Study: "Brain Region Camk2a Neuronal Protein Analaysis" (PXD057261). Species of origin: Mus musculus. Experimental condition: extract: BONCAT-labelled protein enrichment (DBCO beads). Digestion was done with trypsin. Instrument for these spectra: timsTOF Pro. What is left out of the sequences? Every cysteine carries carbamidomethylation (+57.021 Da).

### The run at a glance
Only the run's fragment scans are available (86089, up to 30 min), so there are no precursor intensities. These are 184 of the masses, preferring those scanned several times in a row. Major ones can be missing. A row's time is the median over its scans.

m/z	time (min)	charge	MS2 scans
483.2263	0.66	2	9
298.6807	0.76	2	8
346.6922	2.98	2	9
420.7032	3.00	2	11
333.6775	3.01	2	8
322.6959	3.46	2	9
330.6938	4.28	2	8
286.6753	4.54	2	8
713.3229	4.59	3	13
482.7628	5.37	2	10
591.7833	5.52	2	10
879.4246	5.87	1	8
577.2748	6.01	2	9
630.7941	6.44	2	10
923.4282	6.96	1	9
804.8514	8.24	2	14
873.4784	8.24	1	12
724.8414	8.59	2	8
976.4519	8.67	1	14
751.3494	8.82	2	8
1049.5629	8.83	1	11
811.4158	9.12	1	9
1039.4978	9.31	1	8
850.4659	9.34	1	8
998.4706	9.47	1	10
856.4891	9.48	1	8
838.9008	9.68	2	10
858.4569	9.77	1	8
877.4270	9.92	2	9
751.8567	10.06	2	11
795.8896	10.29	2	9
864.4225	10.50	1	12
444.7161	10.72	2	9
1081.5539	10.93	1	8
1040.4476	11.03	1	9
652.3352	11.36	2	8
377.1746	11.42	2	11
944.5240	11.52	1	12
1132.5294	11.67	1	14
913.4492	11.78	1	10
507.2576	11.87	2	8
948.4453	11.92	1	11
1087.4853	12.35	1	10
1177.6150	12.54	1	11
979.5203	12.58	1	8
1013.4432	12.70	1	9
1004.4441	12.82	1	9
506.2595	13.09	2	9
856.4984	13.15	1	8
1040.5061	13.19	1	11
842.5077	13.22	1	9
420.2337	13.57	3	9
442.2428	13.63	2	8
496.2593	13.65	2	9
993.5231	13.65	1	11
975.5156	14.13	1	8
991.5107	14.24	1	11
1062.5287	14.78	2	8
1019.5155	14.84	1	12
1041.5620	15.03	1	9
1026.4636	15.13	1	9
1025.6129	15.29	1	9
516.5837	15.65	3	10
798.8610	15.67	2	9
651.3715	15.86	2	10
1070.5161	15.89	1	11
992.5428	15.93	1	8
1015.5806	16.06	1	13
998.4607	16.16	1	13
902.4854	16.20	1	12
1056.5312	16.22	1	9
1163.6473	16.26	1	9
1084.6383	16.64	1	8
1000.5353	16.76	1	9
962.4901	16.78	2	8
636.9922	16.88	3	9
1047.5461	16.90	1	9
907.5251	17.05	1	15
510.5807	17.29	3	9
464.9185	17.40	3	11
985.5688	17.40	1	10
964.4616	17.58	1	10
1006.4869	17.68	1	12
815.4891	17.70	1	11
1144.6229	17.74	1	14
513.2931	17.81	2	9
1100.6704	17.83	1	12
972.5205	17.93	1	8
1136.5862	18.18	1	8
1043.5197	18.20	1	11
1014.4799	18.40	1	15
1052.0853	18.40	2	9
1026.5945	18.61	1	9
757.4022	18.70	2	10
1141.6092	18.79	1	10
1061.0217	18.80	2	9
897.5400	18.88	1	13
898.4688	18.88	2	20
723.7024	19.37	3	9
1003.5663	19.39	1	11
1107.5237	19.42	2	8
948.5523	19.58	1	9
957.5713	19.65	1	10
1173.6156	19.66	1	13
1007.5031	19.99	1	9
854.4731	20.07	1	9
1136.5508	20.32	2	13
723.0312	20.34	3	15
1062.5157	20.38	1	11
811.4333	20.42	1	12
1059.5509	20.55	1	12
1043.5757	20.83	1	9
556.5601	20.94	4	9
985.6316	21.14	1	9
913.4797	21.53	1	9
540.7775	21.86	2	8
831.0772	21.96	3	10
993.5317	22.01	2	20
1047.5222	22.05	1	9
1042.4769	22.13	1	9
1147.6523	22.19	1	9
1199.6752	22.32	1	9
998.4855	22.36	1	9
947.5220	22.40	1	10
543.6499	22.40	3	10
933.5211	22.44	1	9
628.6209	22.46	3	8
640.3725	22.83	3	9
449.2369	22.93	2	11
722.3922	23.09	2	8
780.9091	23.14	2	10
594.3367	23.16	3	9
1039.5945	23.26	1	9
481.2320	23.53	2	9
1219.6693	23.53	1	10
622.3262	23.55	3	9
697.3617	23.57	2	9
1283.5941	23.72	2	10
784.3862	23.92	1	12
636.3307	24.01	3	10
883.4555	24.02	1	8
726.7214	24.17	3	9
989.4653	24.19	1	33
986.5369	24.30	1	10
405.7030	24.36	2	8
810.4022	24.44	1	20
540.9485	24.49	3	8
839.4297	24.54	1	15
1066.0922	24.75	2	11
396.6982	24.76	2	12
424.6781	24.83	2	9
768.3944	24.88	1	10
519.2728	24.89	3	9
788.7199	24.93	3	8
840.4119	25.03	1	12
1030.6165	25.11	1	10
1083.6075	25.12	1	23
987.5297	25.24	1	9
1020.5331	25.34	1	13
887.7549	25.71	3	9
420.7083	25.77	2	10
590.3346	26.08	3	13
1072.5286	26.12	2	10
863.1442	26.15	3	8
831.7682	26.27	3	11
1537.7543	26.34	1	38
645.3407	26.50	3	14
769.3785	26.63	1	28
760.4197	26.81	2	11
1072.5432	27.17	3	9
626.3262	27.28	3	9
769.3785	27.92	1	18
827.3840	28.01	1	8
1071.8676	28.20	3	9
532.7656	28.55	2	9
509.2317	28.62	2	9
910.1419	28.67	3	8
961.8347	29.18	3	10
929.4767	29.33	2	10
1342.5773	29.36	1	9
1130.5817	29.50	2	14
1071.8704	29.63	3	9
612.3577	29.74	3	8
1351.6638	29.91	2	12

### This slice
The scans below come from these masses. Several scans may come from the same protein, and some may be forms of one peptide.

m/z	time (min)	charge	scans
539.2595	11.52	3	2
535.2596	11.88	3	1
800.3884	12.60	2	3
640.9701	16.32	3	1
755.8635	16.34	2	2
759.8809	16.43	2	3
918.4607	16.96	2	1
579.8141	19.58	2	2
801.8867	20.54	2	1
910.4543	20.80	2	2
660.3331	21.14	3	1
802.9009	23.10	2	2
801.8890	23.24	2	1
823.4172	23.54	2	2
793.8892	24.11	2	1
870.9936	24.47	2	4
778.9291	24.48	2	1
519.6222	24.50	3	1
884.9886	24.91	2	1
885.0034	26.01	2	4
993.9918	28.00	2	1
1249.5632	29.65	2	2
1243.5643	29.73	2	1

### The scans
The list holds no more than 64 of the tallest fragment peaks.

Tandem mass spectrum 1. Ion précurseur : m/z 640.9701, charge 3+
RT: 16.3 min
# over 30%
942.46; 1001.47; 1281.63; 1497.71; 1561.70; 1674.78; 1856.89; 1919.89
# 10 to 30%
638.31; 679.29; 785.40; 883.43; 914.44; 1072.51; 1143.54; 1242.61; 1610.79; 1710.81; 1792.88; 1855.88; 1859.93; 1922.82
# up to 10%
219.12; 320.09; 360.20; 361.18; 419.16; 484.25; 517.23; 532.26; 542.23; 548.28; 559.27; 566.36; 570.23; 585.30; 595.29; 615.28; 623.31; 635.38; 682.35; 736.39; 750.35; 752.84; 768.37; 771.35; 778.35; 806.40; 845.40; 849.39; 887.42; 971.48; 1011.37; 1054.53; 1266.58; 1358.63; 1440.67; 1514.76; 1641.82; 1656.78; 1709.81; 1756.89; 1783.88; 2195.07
Fragment ions: 638.31 y5; 785.40 y6 +F; 914.44 y7 +E; 1001.47 y8 +S; 1072.51 y9 +A; 1143.54 y10 +A; 1242.61 y11 +V; 752.84 y13^2 +M[Oxidation]D; 1561.70 y14 +G; 1674.78 y15 +I; 887.42 y16^2 +V; 360.20 b3 +M[Oxidation]VI; 679.29 b6 +GM[Oxidation]D; 778.35 b7 +V; 849.39 b8 +A; 768.37 y6-NH3; 1440.67 y13-CH4SO; 1610.79 y15-CH4SO; 1656.78 y15-H2O; 615.28 b6-CH4SO; 219.12 a2; 750.35 a7; 320.09 internal GM[Oxidation]D
Shortlist:
* M[Oxidation]VIGM[Oxidation]DVAASEFYRDGK (prob. 0.99)

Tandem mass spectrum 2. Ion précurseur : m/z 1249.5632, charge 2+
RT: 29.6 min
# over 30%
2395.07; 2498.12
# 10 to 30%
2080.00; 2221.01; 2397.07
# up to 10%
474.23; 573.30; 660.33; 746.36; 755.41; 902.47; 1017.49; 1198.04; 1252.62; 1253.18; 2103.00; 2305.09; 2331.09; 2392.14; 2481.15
Fragment ions: 2221.01 y19; 474.23 b4; 573.30 b5 +V; 660.33 b6 +S; 902.47 b8 +IE; 1017.49 b9 +D; 746.36 y6-H2O; 755.41 b7-H2O; 2498.12 prec
Shortlist:
* NYPVVSIEDPFDQDDW[Oxidation]AAWSK (prob. 0.15)
* NYPVVSIEDPFDQDDWAAW[Oxidation]SK (prob. 0.15)
The fragments leave the site open.

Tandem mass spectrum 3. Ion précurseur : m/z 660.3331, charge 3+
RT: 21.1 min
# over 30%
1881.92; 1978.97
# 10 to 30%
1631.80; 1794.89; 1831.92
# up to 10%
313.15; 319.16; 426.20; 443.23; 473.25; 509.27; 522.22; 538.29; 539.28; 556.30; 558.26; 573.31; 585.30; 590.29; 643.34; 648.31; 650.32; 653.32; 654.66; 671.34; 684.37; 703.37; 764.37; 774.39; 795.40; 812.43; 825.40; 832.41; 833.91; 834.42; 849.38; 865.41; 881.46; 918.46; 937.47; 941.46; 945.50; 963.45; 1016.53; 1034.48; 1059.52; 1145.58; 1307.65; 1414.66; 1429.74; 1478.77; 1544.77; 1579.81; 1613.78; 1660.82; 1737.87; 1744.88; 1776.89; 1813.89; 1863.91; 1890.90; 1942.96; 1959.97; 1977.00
Fragment ions: 319.16 y3 +GDK; 590.29 y5 +RD; 703.37 y6 +L; 832.41 y7 +E; 945.50 y8 +L; 473.25 y8^2; 1016.53 y9 +A; 1145.58 y10 +E; 1478.77 y13 +GIY; 1579.81 y14 +T; 833.91 y15^2 +S; 1737.87 y16 +A; 1794.89 y17 +G; 1881.92 y18 +S; 941.46 y18^2; 313.15 b4; 558.26 b7 +STG; 671.34 b8 +I; 963.45 b10 +YE; 1034.48 b11 +A; 1660.82 b16; 825.40 y15-NH3^2; 1776.89 y17-H2O; 1863.91 y18-H2O; 653.32 b8-H2O; 654.66 prec-NH3^3; 1978.97 prec; 834.42 y15^2 iso1
Shortlist:
* PSGASTGIYEALELRDGDK (prob. 0.99)

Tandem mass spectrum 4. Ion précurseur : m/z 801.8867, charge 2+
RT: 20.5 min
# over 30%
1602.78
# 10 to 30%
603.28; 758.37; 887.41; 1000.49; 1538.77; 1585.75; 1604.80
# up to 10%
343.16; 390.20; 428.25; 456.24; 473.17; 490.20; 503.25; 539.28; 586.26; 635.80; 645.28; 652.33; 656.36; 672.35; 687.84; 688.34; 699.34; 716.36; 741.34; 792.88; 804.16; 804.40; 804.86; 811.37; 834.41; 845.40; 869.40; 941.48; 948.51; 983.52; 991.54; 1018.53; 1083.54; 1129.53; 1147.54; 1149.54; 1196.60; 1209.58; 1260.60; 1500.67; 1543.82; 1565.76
Fragment ions: 390.20 y3 +ENK; 645.28 y6 +D[Dehydrated]GT; 758.37 y7 +L; 887.41 y8 +E; 1000.49 y9 +L; 1147.54 y10 +M[Oxidation]; 687.84 y12^2 +NL; 343.16 b3 +LDN; 456.24 b4 +L; 603.28 b5 +M[Oxidation]; 716.36 b6 +L; 845.40 b7 +E; 741.34 y7-NH3; 869.40 y8-H2O; 1083.54 y10-CH4SO; 1129.53 y10-H2O; 539.28 b5-CH4SO; 586.26 b5-NH3; 699.34 b6-NH3; 428.25 a4; 792.88 prec-H2O^2; 1602.78 prec; 490.20 internal DNLM[Oxidation]; 503.25 internal LM[Oxidation]LE
Shortlist:
* LDNLM[Oxidation]LELD[Dehydrated]GTENK (prob. 0.45)
* LDNLM[Oxidation]LELDGT[Dehydrated]ENK (prob. 0.40)
The fragments leave the site open.

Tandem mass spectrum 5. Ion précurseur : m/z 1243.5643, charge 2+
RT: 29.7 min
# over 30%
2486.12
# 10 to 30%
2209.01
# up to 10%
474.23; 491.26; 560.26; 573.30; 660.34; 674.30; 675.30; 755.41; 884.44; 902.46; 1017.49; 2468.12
Fragment ions: 491.26 y4; 2209.01 y19; 474.23 b4; 573.30 b5 +V; 660.34 b6 +S; 902.46 b8 +IE; 1017.49 b9 +D; 755.41 b7-H2O; 884.44 b8-H2O; 2486.12 prec
Shortlist:
* NYPVVSIEDPFDQDDW[Trp->Kynurenin]AAWSK (prob. 0.35)

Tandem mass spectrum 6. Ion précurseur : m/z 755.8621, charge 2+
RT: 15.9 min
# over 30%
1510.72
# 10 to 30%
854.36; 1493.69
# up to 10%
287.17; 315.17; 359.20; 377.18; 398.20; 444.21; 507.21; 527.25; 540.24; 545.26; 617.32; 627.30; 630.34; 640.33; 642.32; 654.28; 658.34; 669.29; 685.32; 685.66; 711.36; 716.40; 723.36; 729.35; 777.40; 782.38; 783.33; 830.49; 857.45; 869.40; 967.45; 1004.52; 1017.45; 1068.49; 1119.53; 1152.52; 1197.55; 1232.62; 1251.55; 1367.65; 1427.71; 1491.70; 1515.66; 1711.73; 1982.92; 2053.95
Fragment ions: 359.20 y3 +PSR; 642.32 y6 +PAD; 729.35 y7 +S; 857.45 y8 +K; 1004.52 y9 +F; 1119.53 y10 +D; 1232.62 y11 +L; 507.21 b4; 654.28 b5 +F; 782.38 b6 +K; 869.40 b7 +S; 1152.52 b10 +PAD; 527.25 y5-H2O; 1510.72 prec
Shortlist:
* YDLDFKSPADPSR (prob. 0.99)

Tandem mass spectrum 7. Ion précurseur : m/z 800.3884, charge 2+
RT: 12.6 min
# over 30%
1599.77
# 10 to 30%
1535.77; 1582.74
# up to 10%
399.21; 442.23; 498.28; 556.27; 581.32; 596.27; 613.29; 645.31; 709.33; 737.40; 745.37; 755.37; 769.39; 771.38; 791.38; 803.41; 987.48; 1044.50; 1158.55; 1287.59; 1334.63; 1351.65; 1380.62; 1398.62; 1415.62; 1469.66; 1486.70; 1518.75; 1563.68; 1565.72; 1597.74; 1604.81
Fragment ions: 399.21 y3 +SHR; 498.28 y4 +V; 645.31 y5 +M[Oxidation]; 987.48 y8 +WGV; 1044.50 y9 +G; 1158.55 y10 +N; 1287.59 y11 +E; 442.23 b4; 556.27 b5 +N; 613.29 b6 +G; 581.32 y5-CH4SO; 1351.65 y12-CH4SO; 1398.62 y12-NH3; 1469.66 y13-NH3; 596.27 b6-NH3; 791.38 prec-H2O^2; 1599.77 prec
Shortlist:
* LAQENGWGVM[Oxidation]VSHR (prob. 0.99)

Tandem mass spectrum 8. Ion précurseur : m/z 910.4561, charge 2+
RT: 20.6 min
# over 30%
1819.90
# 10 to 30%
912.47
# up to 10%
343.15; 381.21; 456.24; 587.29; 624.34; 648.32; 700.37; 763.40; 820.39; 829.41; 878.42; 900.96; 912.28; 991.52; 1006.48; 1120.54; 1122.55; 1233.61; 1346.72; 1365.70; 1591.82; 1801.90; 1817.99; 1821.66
Fragment ions: 763.40 y7; 878.42 y8 +D; 991.52 y9 +L; 1120.54 y10 +E; 1233.61 y11 +L; 1591.82 y14 +NLM; 456.24 b4; 587.29 b5 +M; 700.37 b6 +L; 829.41 b7 +E; 1819.90 prec
Shortlist:
* LDNLMLELDGTENKSK (prob. 0.90)

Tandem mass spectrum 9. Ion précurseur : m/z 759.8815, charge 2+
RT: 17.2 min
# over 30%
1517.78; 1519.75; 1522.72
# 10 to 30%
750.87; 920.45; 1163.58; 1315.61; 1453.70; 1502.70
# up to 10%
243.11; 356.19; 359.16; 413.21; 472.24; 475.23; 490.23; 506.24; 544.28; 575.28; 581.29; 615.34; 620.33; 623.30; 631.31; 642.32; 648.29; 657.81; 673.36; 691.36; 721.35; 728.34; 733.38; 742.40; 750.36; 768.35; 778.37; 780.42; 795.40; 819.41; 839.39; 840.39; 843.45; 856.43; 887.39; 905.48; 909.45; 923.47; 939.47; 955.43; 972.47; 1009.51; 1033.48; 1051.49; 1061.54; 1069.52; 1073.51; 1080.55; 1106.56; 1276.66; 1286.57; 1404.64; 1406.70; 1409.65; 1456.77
Fragment ions: 506.24 y4; 819.41 y7 +EAI; 920.45 y8 +T; 1106.56 y10 +SV; 1163.58 y11 +G; 1276.66 y12 +I; 243.11 b2 +NQ; 356.19 b3 +I; 413.21 b4 +G; 750.87 prec-H2O^2
Shortlist:
* NQIGSVTEAIQACK (prob. 0.85)

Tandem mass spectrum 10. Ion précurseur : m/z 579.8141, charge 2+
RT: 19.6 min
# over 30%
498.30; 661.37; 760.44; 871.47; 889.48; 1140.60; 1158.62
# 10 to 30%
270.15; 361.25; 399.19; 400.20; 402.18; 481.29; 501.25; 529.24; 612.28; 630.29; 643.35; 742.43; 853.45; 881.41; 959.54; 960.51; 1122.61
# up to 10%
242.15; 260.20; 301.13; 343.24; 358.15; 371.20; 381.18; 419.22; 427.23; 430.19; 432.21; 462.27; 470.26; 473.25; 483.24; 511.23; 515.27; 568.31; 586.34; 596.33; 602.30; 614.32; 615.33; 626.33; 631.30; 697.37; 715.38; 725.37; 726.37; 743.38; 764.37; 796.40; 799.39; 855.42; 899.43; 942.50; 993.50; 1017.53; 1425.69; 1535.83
Fragment ions: 260.20 y2 +LK; 361.25 y3 +T; 498.30 y4 +H; 661.37 y5 +Y; 760.44 y6 +V; 889.48 y7 +E; 960.51 y8 +A; 1017.53 y9 +G; 270.15 b3 +[Formyl]-LGA; 399.19 b4 +E; 899.43 b8; 343.24 y3-H2O; 643.35 y5-H2O; 742.43 y6-H2O; 871.47 y7-H2O; 942.50 y8-H2O; 381.18 b4-H2O; 881.41 b8-H2O; 242.15 a3; 1158.62 prec; 301.13 internal YH; 400.20 internal VYH; 402.18 internal YHT; 501.25 internal VYHT; 515.27 internal YHTL; 529.24 internal EVYH
Shortlist:
* [Formyl]-LGAEVYHTLK (prob. 0.90)

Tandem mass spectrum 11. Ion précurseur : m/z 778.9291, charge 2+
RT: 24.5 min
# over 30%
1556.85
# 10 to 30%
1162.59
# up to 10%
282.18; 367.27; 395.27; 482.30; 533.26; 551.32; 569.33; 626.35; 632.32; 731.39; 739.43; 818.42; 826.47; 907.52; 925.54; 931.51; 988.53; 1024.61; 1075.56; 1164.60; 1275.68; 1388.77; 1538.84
Fragment ions: 533.26 y4; 632.32 y5 +V; 731.39 y6 +V; 818.42 y7 +S; 931.51 y8 +I; 988.53 y9 +G; 1075.56 y10 +S; 1162.59 y11 +S; 1275.68 y12 +I; 1388.77 y13 +L; 282.18 b3 +PAL; 395.27 b4 +I; 482.30 b5 +S; 569.33 b6 +S; 626.35 b7 +G; 739.43 b8 +I; 826.47 b9 +S; 925.54 b10 +V; 1024.61 b11 +V; 551.32 b6-H2O; 907.52 b10-H2O; 367.27 a4; 1556.85 prec
Shortlist:
* PALISSGISVVEQEK (prob. 0.99)

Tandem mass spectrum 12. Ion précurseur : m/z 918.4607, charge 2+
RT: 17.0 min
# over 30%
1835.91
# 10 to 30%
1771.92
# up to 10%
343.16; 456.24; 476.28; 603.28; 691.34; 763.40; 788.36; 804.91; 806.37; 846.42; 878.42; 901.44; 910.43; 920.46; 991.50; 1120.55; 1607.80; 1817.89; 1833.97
Relative to scan 8, this peptide measures about 16.01 Da heavier. Recurring here: that scan's b4, y7, y8, y9 and y10. Shifted by that mass: scan 8's y14 to 1607.80.
Fragment ions: 476.28 y4; 763.40 y7 +GTE; 878.42 y8 +D; 991.50 y9 +L; 1120.55 y10 +E; 1607.80 y14; 343.16 b3 +LDN; 456.24 b4 +L; 603.28 b5 +M[Oxidation]; 1835.91 prec
Shortlist:
* LDNLM[Oxidation]LELDGTENKSK (prob. 0.90)

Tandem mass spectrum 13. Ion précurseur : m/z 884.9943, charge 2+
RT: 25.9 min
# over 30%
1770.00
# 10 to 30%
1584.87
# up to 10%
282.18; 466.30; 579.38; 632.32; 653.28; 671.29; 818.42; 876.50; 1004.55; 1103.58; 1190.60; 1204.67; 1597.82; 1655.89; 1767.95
Fragment ions: 632.32 y5; 818.42 y7 +SV; 1190.60 y11; 1584.87 y15; 1655.89 y16 +A; 282.18 b3 +IAP; 466.30 b5 +AL; 579.38 b6 +I
Shortlist:
* IAPALISS[Formyl]GISVVEQEK (prob. 0.20)
* IAPALIS[Formyl]SGISVVEQEK (prob. 0.20)
The fragments leave the site open.

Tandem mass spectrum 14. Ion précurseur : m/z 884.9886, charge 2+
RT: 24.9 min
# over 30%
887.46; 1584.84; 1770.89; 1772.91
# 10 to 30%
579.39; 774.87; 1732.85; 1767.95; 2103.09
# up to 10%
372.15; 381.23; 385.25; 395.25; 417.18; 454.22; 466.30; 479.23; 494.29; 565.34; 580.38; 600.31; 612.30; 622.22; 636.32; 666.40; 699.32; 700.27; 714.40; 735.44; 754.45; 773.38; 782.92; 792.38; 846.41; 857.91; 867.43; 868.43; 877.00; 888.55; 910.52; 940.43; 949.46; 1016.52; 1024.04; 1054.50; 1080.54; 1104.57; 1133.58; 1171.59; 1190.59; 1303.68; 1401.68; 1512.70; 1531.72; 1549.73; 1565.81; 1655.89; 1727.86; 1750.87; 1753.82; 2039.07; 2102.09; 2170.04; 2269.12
Fragment ions: 846.41 y7; 1016.52 y9 +GI; 1190.59 y11 +SS; 1303.68 y12 +I; 1584.84 y15 +PAL; 1655.89 y16 +A; 466.30 b5; 579.39 b6 +I; 735.44 b8-H2O
Shortlist:
* IAPALISSGISVVEQEK[Formyl] (prob. 0.40)

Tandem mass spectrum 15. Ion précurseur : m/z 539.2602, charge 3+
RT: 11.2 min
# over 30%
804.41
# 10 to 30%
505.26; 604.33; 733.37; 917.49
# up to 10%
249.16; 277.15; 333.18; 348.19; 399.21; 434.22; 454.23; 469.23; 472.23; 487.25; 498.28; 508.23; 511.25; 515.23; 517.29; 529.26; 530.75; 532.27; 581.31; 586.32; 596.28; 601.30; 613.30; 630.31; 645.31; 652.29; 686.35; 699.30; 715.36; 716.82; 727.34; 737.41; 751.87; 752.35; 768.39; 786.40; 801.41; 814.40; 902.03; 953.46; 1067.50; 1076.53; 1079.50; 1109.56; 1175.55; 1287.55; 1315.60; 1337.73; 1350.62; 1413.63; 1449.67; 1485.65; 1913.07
Fragment ions: 399.21 y3 +SHR; 498.28 y4 +V; 645.31 y5 +M[Oxidation]; 801.41 y7 +GV; 530.75 y9^2 +GW[Oxidation]; 652.29 y11^2 +EN; 613.30 b6; 581.31 y5-CH4SO; 737.41 y7-CH4SO; 1413.63 y12-H2O; 1485.65 y13-NH3; 953.46 b9-H2O; 1287.55 b12-NH3
Shortlist:
* LAQENGW[Oxidation]GVM[Oxidation]VSHR (prob. 0.40)

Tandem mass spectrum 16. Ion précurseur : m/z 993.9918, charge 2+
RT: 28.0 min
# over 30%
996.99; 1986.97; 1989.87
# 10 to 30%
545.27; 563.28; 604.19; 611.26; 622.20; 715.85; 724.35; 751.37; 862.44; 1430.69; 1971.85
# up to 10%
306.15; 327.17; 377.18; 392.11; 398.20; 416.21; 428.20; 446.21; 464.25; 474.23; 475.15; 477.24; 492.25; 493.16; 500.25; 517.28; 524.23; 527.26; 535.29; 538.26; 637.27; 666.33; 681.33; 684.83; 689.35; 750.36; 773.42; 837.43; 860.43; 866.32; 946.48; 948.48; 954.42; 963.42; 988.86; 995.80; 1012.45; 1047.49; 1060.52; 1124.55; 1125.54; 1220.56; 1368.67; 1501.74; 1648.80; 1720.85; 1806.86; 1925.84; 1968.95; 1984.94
Fragment ions: 538.26 y4; 666.33 y6 +GA; 862.44 y8 +PV; 1012.45 b8; 1125.54 b9 +L; 1986.97 prec
Shortlist:
* LAM[Oxidation]QEFM[Dioxidation]ILPVGAESFR (prob. 0.25)

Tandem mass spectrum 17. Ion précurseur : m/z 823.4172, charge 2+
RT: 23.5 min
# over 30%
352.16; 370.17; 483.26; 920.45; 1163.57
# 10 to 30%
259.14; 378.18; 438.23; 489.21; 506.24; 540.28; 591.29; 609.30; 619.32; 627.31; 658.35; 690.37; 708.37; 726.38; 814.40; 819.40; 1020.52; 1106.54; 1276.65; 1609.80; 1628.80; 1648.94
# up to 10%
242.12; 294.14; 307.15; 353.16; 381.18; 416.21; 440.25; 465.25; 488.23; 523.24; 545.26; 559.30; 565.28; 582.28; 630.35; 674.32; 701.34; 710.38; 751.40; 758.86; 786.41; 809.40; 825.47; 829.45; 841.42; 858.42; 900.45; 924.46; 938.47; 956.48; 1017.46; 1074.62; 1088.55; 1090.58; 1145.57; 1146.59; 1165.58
Relative to scan 9, the neutral mass is about 127.07 Da heavier. The peaks in common include that scan's y4, y7, y8, y10, y11 and y12. Shifted by that mass: that scan's b2 to 370.17 (b3 here), b3 to 483.26 (b4 here), b4 to 540.28 (b5 here).
Fragment ions: 307.15 y2 +CK; 378.18 y3 +A; 506.24 y4 +Q; 619.32 y5 +I; 690.37 y6 +A; 819.40 y7 +E; 920.45 y8 +T; 1106.54 y10 +SV; 1163.57 y11 +G; 582.28 y11^2; 1276.65 y12 +I; 370.17 b3 +[Formyl]-VNQ; 483.26 b4 +I; 540.28 b5 +G; 627.31 b6 +S; 726.38 b7 +V; 956.48 b9 +TE; 488.23 y4-H2O; 489.21 y4-NH3; 1088.55 y10-H2O; 545.26 y10-NH3^2; 1145.57 y11-H2O; 352.16 b3-H2O; 465.25 b4-H2O; 523.24 b5-NH3; 609.30 b6-H2O; 708.37 b7-H2O; 809.40 b8-H2O; 938.47 b9-H2O; 814.40 prec-H2O^2
Shortlist:
* [Formyl]-VNQIGSVTEAIQACK (prob. 0.85)

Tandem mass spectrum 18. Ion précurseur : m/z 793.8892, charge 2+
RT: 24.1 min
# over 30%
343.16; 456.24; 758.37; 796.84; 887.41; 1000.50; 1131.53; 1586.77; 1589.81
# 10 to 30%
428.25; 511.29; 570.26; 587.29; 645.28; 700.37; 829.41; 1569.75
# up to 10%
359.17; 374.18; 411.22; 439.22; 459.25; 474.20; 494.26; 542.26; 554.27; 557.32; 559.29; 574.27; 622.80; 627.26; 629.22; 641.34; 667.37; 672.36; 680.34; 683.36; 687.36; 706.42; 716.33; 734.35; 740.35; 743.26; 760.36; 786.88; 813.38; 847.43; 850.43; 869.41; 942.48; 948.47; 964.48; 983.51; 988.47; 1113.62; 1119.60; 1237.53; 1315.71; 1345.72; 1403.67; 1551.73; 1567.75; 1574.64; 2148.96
Fragment ions: 645.28 y6; 758.37 y7 +L; 887.41 y8 +E; 1000.50 y9 +L; 1131.53 y10 +M; 343.16 b3 +LDN; 456.24 b4 +L; 587.29 b5 +M; 700.37 b6 +L; 829.41 b7 +E; 740.35 y7-H2O; 869.41 y8-H2O; 439.22 b4-NH3; 570.26 b5-NH3; 428.25 a4; 559.29 a5; 1586.77 prec; 359.17 internal NLM; 474.20 internal DNLM
Shortlist:
* LDNLMLELDGT[Dehydrated]ENK (prob. 0.15)
* LDNLMLELD[Dehydrated]GTENK (prob. 0.15)
* LDNLMLELDGTE[Dehydrated]NK (prob. 0.05)
The fragments leave the site open.

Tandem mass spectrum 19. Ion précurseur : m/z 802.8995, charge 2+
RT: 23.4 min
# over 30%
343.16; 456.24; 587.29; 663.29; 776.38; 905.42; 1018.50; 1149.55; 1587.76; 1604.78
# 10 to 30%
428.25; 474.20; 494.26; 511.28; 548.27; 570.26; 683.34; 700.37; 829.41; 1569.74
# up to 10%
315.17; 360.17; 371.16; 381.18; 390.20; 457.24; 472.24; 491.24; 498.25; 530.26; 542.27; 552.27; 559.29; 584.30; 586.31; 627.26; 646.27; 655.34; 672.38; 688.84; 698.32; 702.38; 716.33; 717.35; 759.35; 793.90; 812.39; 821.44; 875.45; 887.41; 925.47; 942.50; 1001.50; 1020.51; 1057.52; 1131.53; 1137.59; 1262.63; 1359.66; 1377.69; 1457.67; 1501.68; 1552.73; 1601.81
Relative to scan 8, the neutral mass is about 215.11 Da lighter. Shared peaks include that scan's b4, b5, b6 and b7. Shifted by that mass: that scan's y8 to 663.29 (y6 here), y10 to 905.42 (y8 here), y11 to 1018.50 (y9 here).
Fragment ions: 390.20 y3 +ENK; 491.24 y4 +T; 548.27 y5 +G; 663.29 y6 +D; 776.38 y7 +L; 905.42 y8 +E; 1018.50 y9 +L; 1149.55 y10 +M; 1262.63 y11 +L; 688.84 y12^2 +N; 343.16 b3 +LDN; 456.24 b4 +L; 587.29 b5 +M; 700.37 b6 +L; 829.41 b7 +E; 942.50 b8 +L; 1057.52 b9 +D; 530.26 y5-H2O; 646.27 y6-NH3; 759.35 y7-NH3; 887.41 y8-H2O; 1131.53 y10-H2O; 1359.66 y12-NH3; 570.26 b5-NH3; 683.34 b6-NH3; 812.39 b7-NH3; 925.47 b8-NH3; 315.17 a3; 428.25 a4; 559.29 a5; 672.38 a6; 793.90 prec-H2O^2; 1604.78 prec; 474.20 internal DNLM
Shortlist:
* LDNLMLELDGTENK (prob. 0.99)

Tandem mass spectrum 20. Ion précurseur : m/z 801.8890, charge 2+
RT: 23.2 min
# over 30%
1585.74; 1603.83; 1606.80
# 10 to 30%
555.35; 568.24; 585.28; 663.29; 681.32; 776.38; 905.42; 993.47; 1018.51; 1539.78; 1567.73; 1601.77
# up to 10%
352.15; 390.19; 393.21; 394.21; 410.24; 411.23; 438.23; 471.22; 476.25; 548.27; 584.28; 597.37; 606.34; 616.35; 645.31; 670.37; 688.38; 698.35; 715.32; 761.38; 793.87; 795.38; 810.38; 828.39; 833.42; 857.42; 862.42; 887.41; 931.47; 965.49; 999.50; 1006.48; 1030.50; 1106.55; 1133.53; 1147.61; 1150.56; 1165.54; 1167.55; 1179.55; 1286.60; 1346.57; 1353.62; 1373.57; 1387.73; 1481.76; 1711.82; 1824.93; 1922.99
Fragment ions: 548.27 y5; 663.29 y6 +D; 776.38 y7 +L; 905.42 y8 +E; 1018.51 y9 +L; 1165.54 y10 +M[Oxidation]; 438.23 b4; 585.28 b5 +M[Oxidation]; 698.35 b6 +L; 887.41 y8-H2O; 568.24 b5-NH3; 681.32 b6-NH3; 810.38 b7-NH3; 410.24 a4
Shortlist:
* LD[Dehydrated]NLM[Oxidation]LELDGTENK (prob. 0.35)

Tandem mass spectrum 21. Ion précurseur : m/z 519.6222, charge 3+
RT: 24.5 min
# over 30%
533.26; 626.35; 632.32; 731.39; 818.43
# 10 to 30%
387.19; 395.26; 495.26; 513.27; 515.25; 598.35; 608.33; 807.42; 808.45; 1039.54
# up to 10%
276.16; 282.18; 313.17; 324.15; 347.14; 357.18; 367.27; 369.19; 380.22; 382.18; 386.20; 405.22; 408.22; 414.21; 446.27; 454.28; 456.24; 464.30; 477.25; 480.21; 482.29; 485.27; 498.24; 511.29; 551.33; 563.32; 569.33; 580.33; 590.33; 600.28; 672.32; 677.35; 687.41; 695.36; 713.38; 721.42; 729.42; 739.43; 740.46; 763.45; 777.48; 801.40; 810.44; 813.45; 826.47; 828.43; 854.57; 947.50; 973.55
Same neutral mass as scan 11, at another charge and at about the same time. Recurring here: that scan's b6, b7, b8, b9, y4, y5, y6 and y7.
Fragment ions: 276.16 y2 +EK; 533.26 y4 +EQ; 632.32 y5 +V; 731.39 y6 +V; 818.43 y7 +S; 282.18 b3 +PAL; 395.26 b4 +I; 569.33 b6 +SS; 626.35 b7 +G; 739.43 b8 +I; 826.47 b9 +S; 386.20 y3-H2O; 387.19 y3-NH3; 515.25 y4-H2O; 713.38 y6-H2O; 801.40 y7-NH3; 551.33 b6-H2O; 608.33 b7-H2O; 721.42 b8-H2O; 808.45 b9-H2O; 367.27 a4; 357.18 internal VEQ; 456.24 internal VVEQ
Shortlist:
* PALISSGISVVEQEK (prob. 0.99)

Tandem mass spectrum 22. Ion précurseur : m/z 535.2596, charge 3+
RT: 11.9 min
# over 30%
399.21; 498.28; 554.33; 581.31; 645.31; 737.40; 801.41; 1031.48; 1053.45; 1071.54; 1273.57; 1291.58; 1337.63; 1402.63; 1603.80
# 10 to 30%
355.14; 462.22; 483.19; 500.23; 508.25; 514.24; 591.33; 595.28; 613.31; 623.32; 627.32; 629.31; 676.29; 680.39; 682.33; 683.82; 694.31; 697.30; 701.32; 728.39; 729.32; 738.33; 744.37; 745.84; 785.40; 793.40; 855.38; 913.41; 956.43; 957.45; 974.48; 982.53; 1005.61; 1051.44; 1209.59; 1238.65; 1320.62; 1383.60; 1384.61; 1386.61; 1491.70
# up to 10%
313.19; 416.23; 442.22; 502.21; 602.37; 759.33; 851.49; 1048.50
Relative to scan 7, the neutral mass is about 3.99 Da heavier. Recurring here: scan 7's b4, y3, y4 and y5. Moved by the same mass: that scan's y9 to 1048.50, y11 to 1291.58.
Fragment ions: 399.21 y3 +SHR; 498.28 y4 +V; 645.31 y5 +M[Oxidation]; 744.37 y6 +V; 801.41 y7 +G; 1048.50 y9 +GW[Trp->Kynurenin]; 1291.58 y11 +EN; 745.84 y13^2 +AQ; 313.19 b3 +LAQ; 442.22 b4 +E; 581.31 y5-CH4SO; 737.40 y7-CH4SO; 1031.48 y9-NH3; 1273.57 y11-H2O; 1402.63 y12-NH3; 701.32 y12-H2O^2; 595.28 b6-H2O
Shortlist:
* LAQENGW[Trp->Kynurenin]GVM[Oxidation]VSHR (prob. 0.90)

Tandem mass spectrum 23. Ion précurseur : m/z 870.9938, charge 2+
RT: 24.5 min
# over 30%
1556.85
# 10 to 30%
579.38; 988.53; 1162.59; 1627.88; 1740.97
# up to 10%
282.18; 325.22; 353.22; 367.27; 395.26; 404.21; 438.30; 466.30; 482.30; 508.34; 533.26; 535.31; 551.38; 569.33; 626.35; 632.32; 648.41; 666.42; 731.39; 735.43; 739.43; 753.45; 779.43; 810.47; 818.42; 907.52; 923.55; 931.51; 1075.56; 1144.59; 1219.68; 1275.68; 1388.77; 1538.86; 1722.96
Relative to scan 21, the neutral mass is about 184.13 Da heavier. Recurring here: scan 21's y4, y5, y6 and y7. Moved by the same mass: scan 21's b3 to 466.30 (b5 here), b4 to 579.38 (b6 here), b6 to 753.45 (b8 here), b7 to 810.47 (b9 here), b8 to 923.55 (b10 here).
Fragment ions: 404.21 y3 +QEK; 533.26 y4 +E; 632.32 y5 +V; 731.39 y6 +V; 818.42 y7 +S; 931.51 y8 +I; 988.53 y9 +G; 1075.56 y10 +S; 1162.59 y11 +S; 1275.68 y12 +I; 1388.77 y13 +L; 1556.85 y15 +PA; 1627.88 y16 +A; 282.18 b3 +IAP; 353.22 b4 +A; 466.30 b5 +L; 579.38 b6 +I; 666.42 b7 +S; 753.45 b8 +S; 810.47 b9 +G; 923.55 b10 +I; 1144.59 y11-H2O; 648.41 b7-H2O; 735.43 b8-H2O; 325.22 a4; 438.30 a5; 1740.97 prec; 395.26 internal PALI; 482.30 internal PALIS; 569.33 internal PALISS
Shortlist:
* IAPALISSGISVVEQEK (prob. 0.99)

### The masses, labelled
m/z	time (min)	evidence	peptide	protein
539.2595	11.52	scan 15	LAQENGW[Oxidation]GVM[Oxidation]VSHR (only a guess)	Eno2, if the peptide is right
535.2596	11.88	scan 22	LAQENGW[Trp->Kynurenin]GVM[Oxidation]VSHR	Eno2
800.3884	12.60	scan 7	LAQENGWGVM[Oxidation]VSHR	Eno2
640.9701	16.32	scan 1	M[Oxidation]VIGM[Oxidation]DVAASEFYRDGK	Eno2
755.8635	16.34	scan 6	YDLDFKSPADPSR	Eno2
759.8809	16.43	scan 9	NQIGSVTEAIQACK	Eno2
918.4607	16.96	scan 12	LDNLM[Oxidation]LELDGTENKSK	Eno2
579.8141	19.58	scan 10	[Formyl]-LGAEVYHTLK	Eno2
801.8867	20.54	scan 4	LDNLM[Oxidation]LELD[Dehydrated]GTENK (site uncertain)	Eno2
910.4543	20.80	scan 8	LDNLMLELDGTENKSK	Eno2
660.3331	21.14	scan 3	PSGASTGIYEALELRDGDK	Eno2 (or a close relative)
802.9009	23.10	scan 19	LDNLMLELDGTENK	Eno2
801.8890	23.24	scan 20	LD[Dehydrated]NLM[Oxidation]LELDGTENK (only a guess)	Eno2, if the peptide is right
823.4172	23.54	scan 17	[Formyl]-VNQIGSVTEAIQACK	Eno2
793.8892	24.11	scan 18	LDNLMLELDGT[Dehydrated]ENK (only a guess)	Eno2, if the peptide is right
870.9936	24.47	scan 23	IAPALISSGISVVEQEK	Eno2
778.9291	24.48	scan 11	PALISSGISVVEQEK	Eno2
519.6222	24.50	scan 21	PALISSGISVVEQEK	Eno2
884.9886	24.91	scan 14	IAPALISSGISVVEQEK[Formyl] (only a guess)	Eno2, if the peptide is right
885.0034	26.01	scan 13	IAPALISS[Formyl]GISVVEQEK (only a guess)	Eno2, if the peptide is right
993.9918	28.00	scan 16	LAM[Oxidation]QEFM[Dioxidation]ILPVGAESFR (only a guess)	Eno2, if the peptide is right
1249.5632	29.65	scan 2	NYPVVSIEDPFDQDDW[Oxidation]AAWSK (only a guess)	Eno2, if the peptide is right
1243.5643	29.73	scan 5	NYPVVSIEDPFDQDDW[Trp->Kynurenin]AAWSK (only a guess)	Eno2, if the peptide is right

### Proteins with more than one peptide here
- Scans 1, 3, 4, 6, 7, 8, 9, 10, 11, 12, 17, 19, 21, 22 and 23: 11 peptides of Gamma-enolase (Eno2, P17183). These scans cover residues 36-54, 73-105, 184-193, 240-269 and 344-372 of its 434 residues. 1 of the peptides could also come from a close relative. Scans 2, 5, 13, 14, 15, 16, 18 and 20 may belong here too.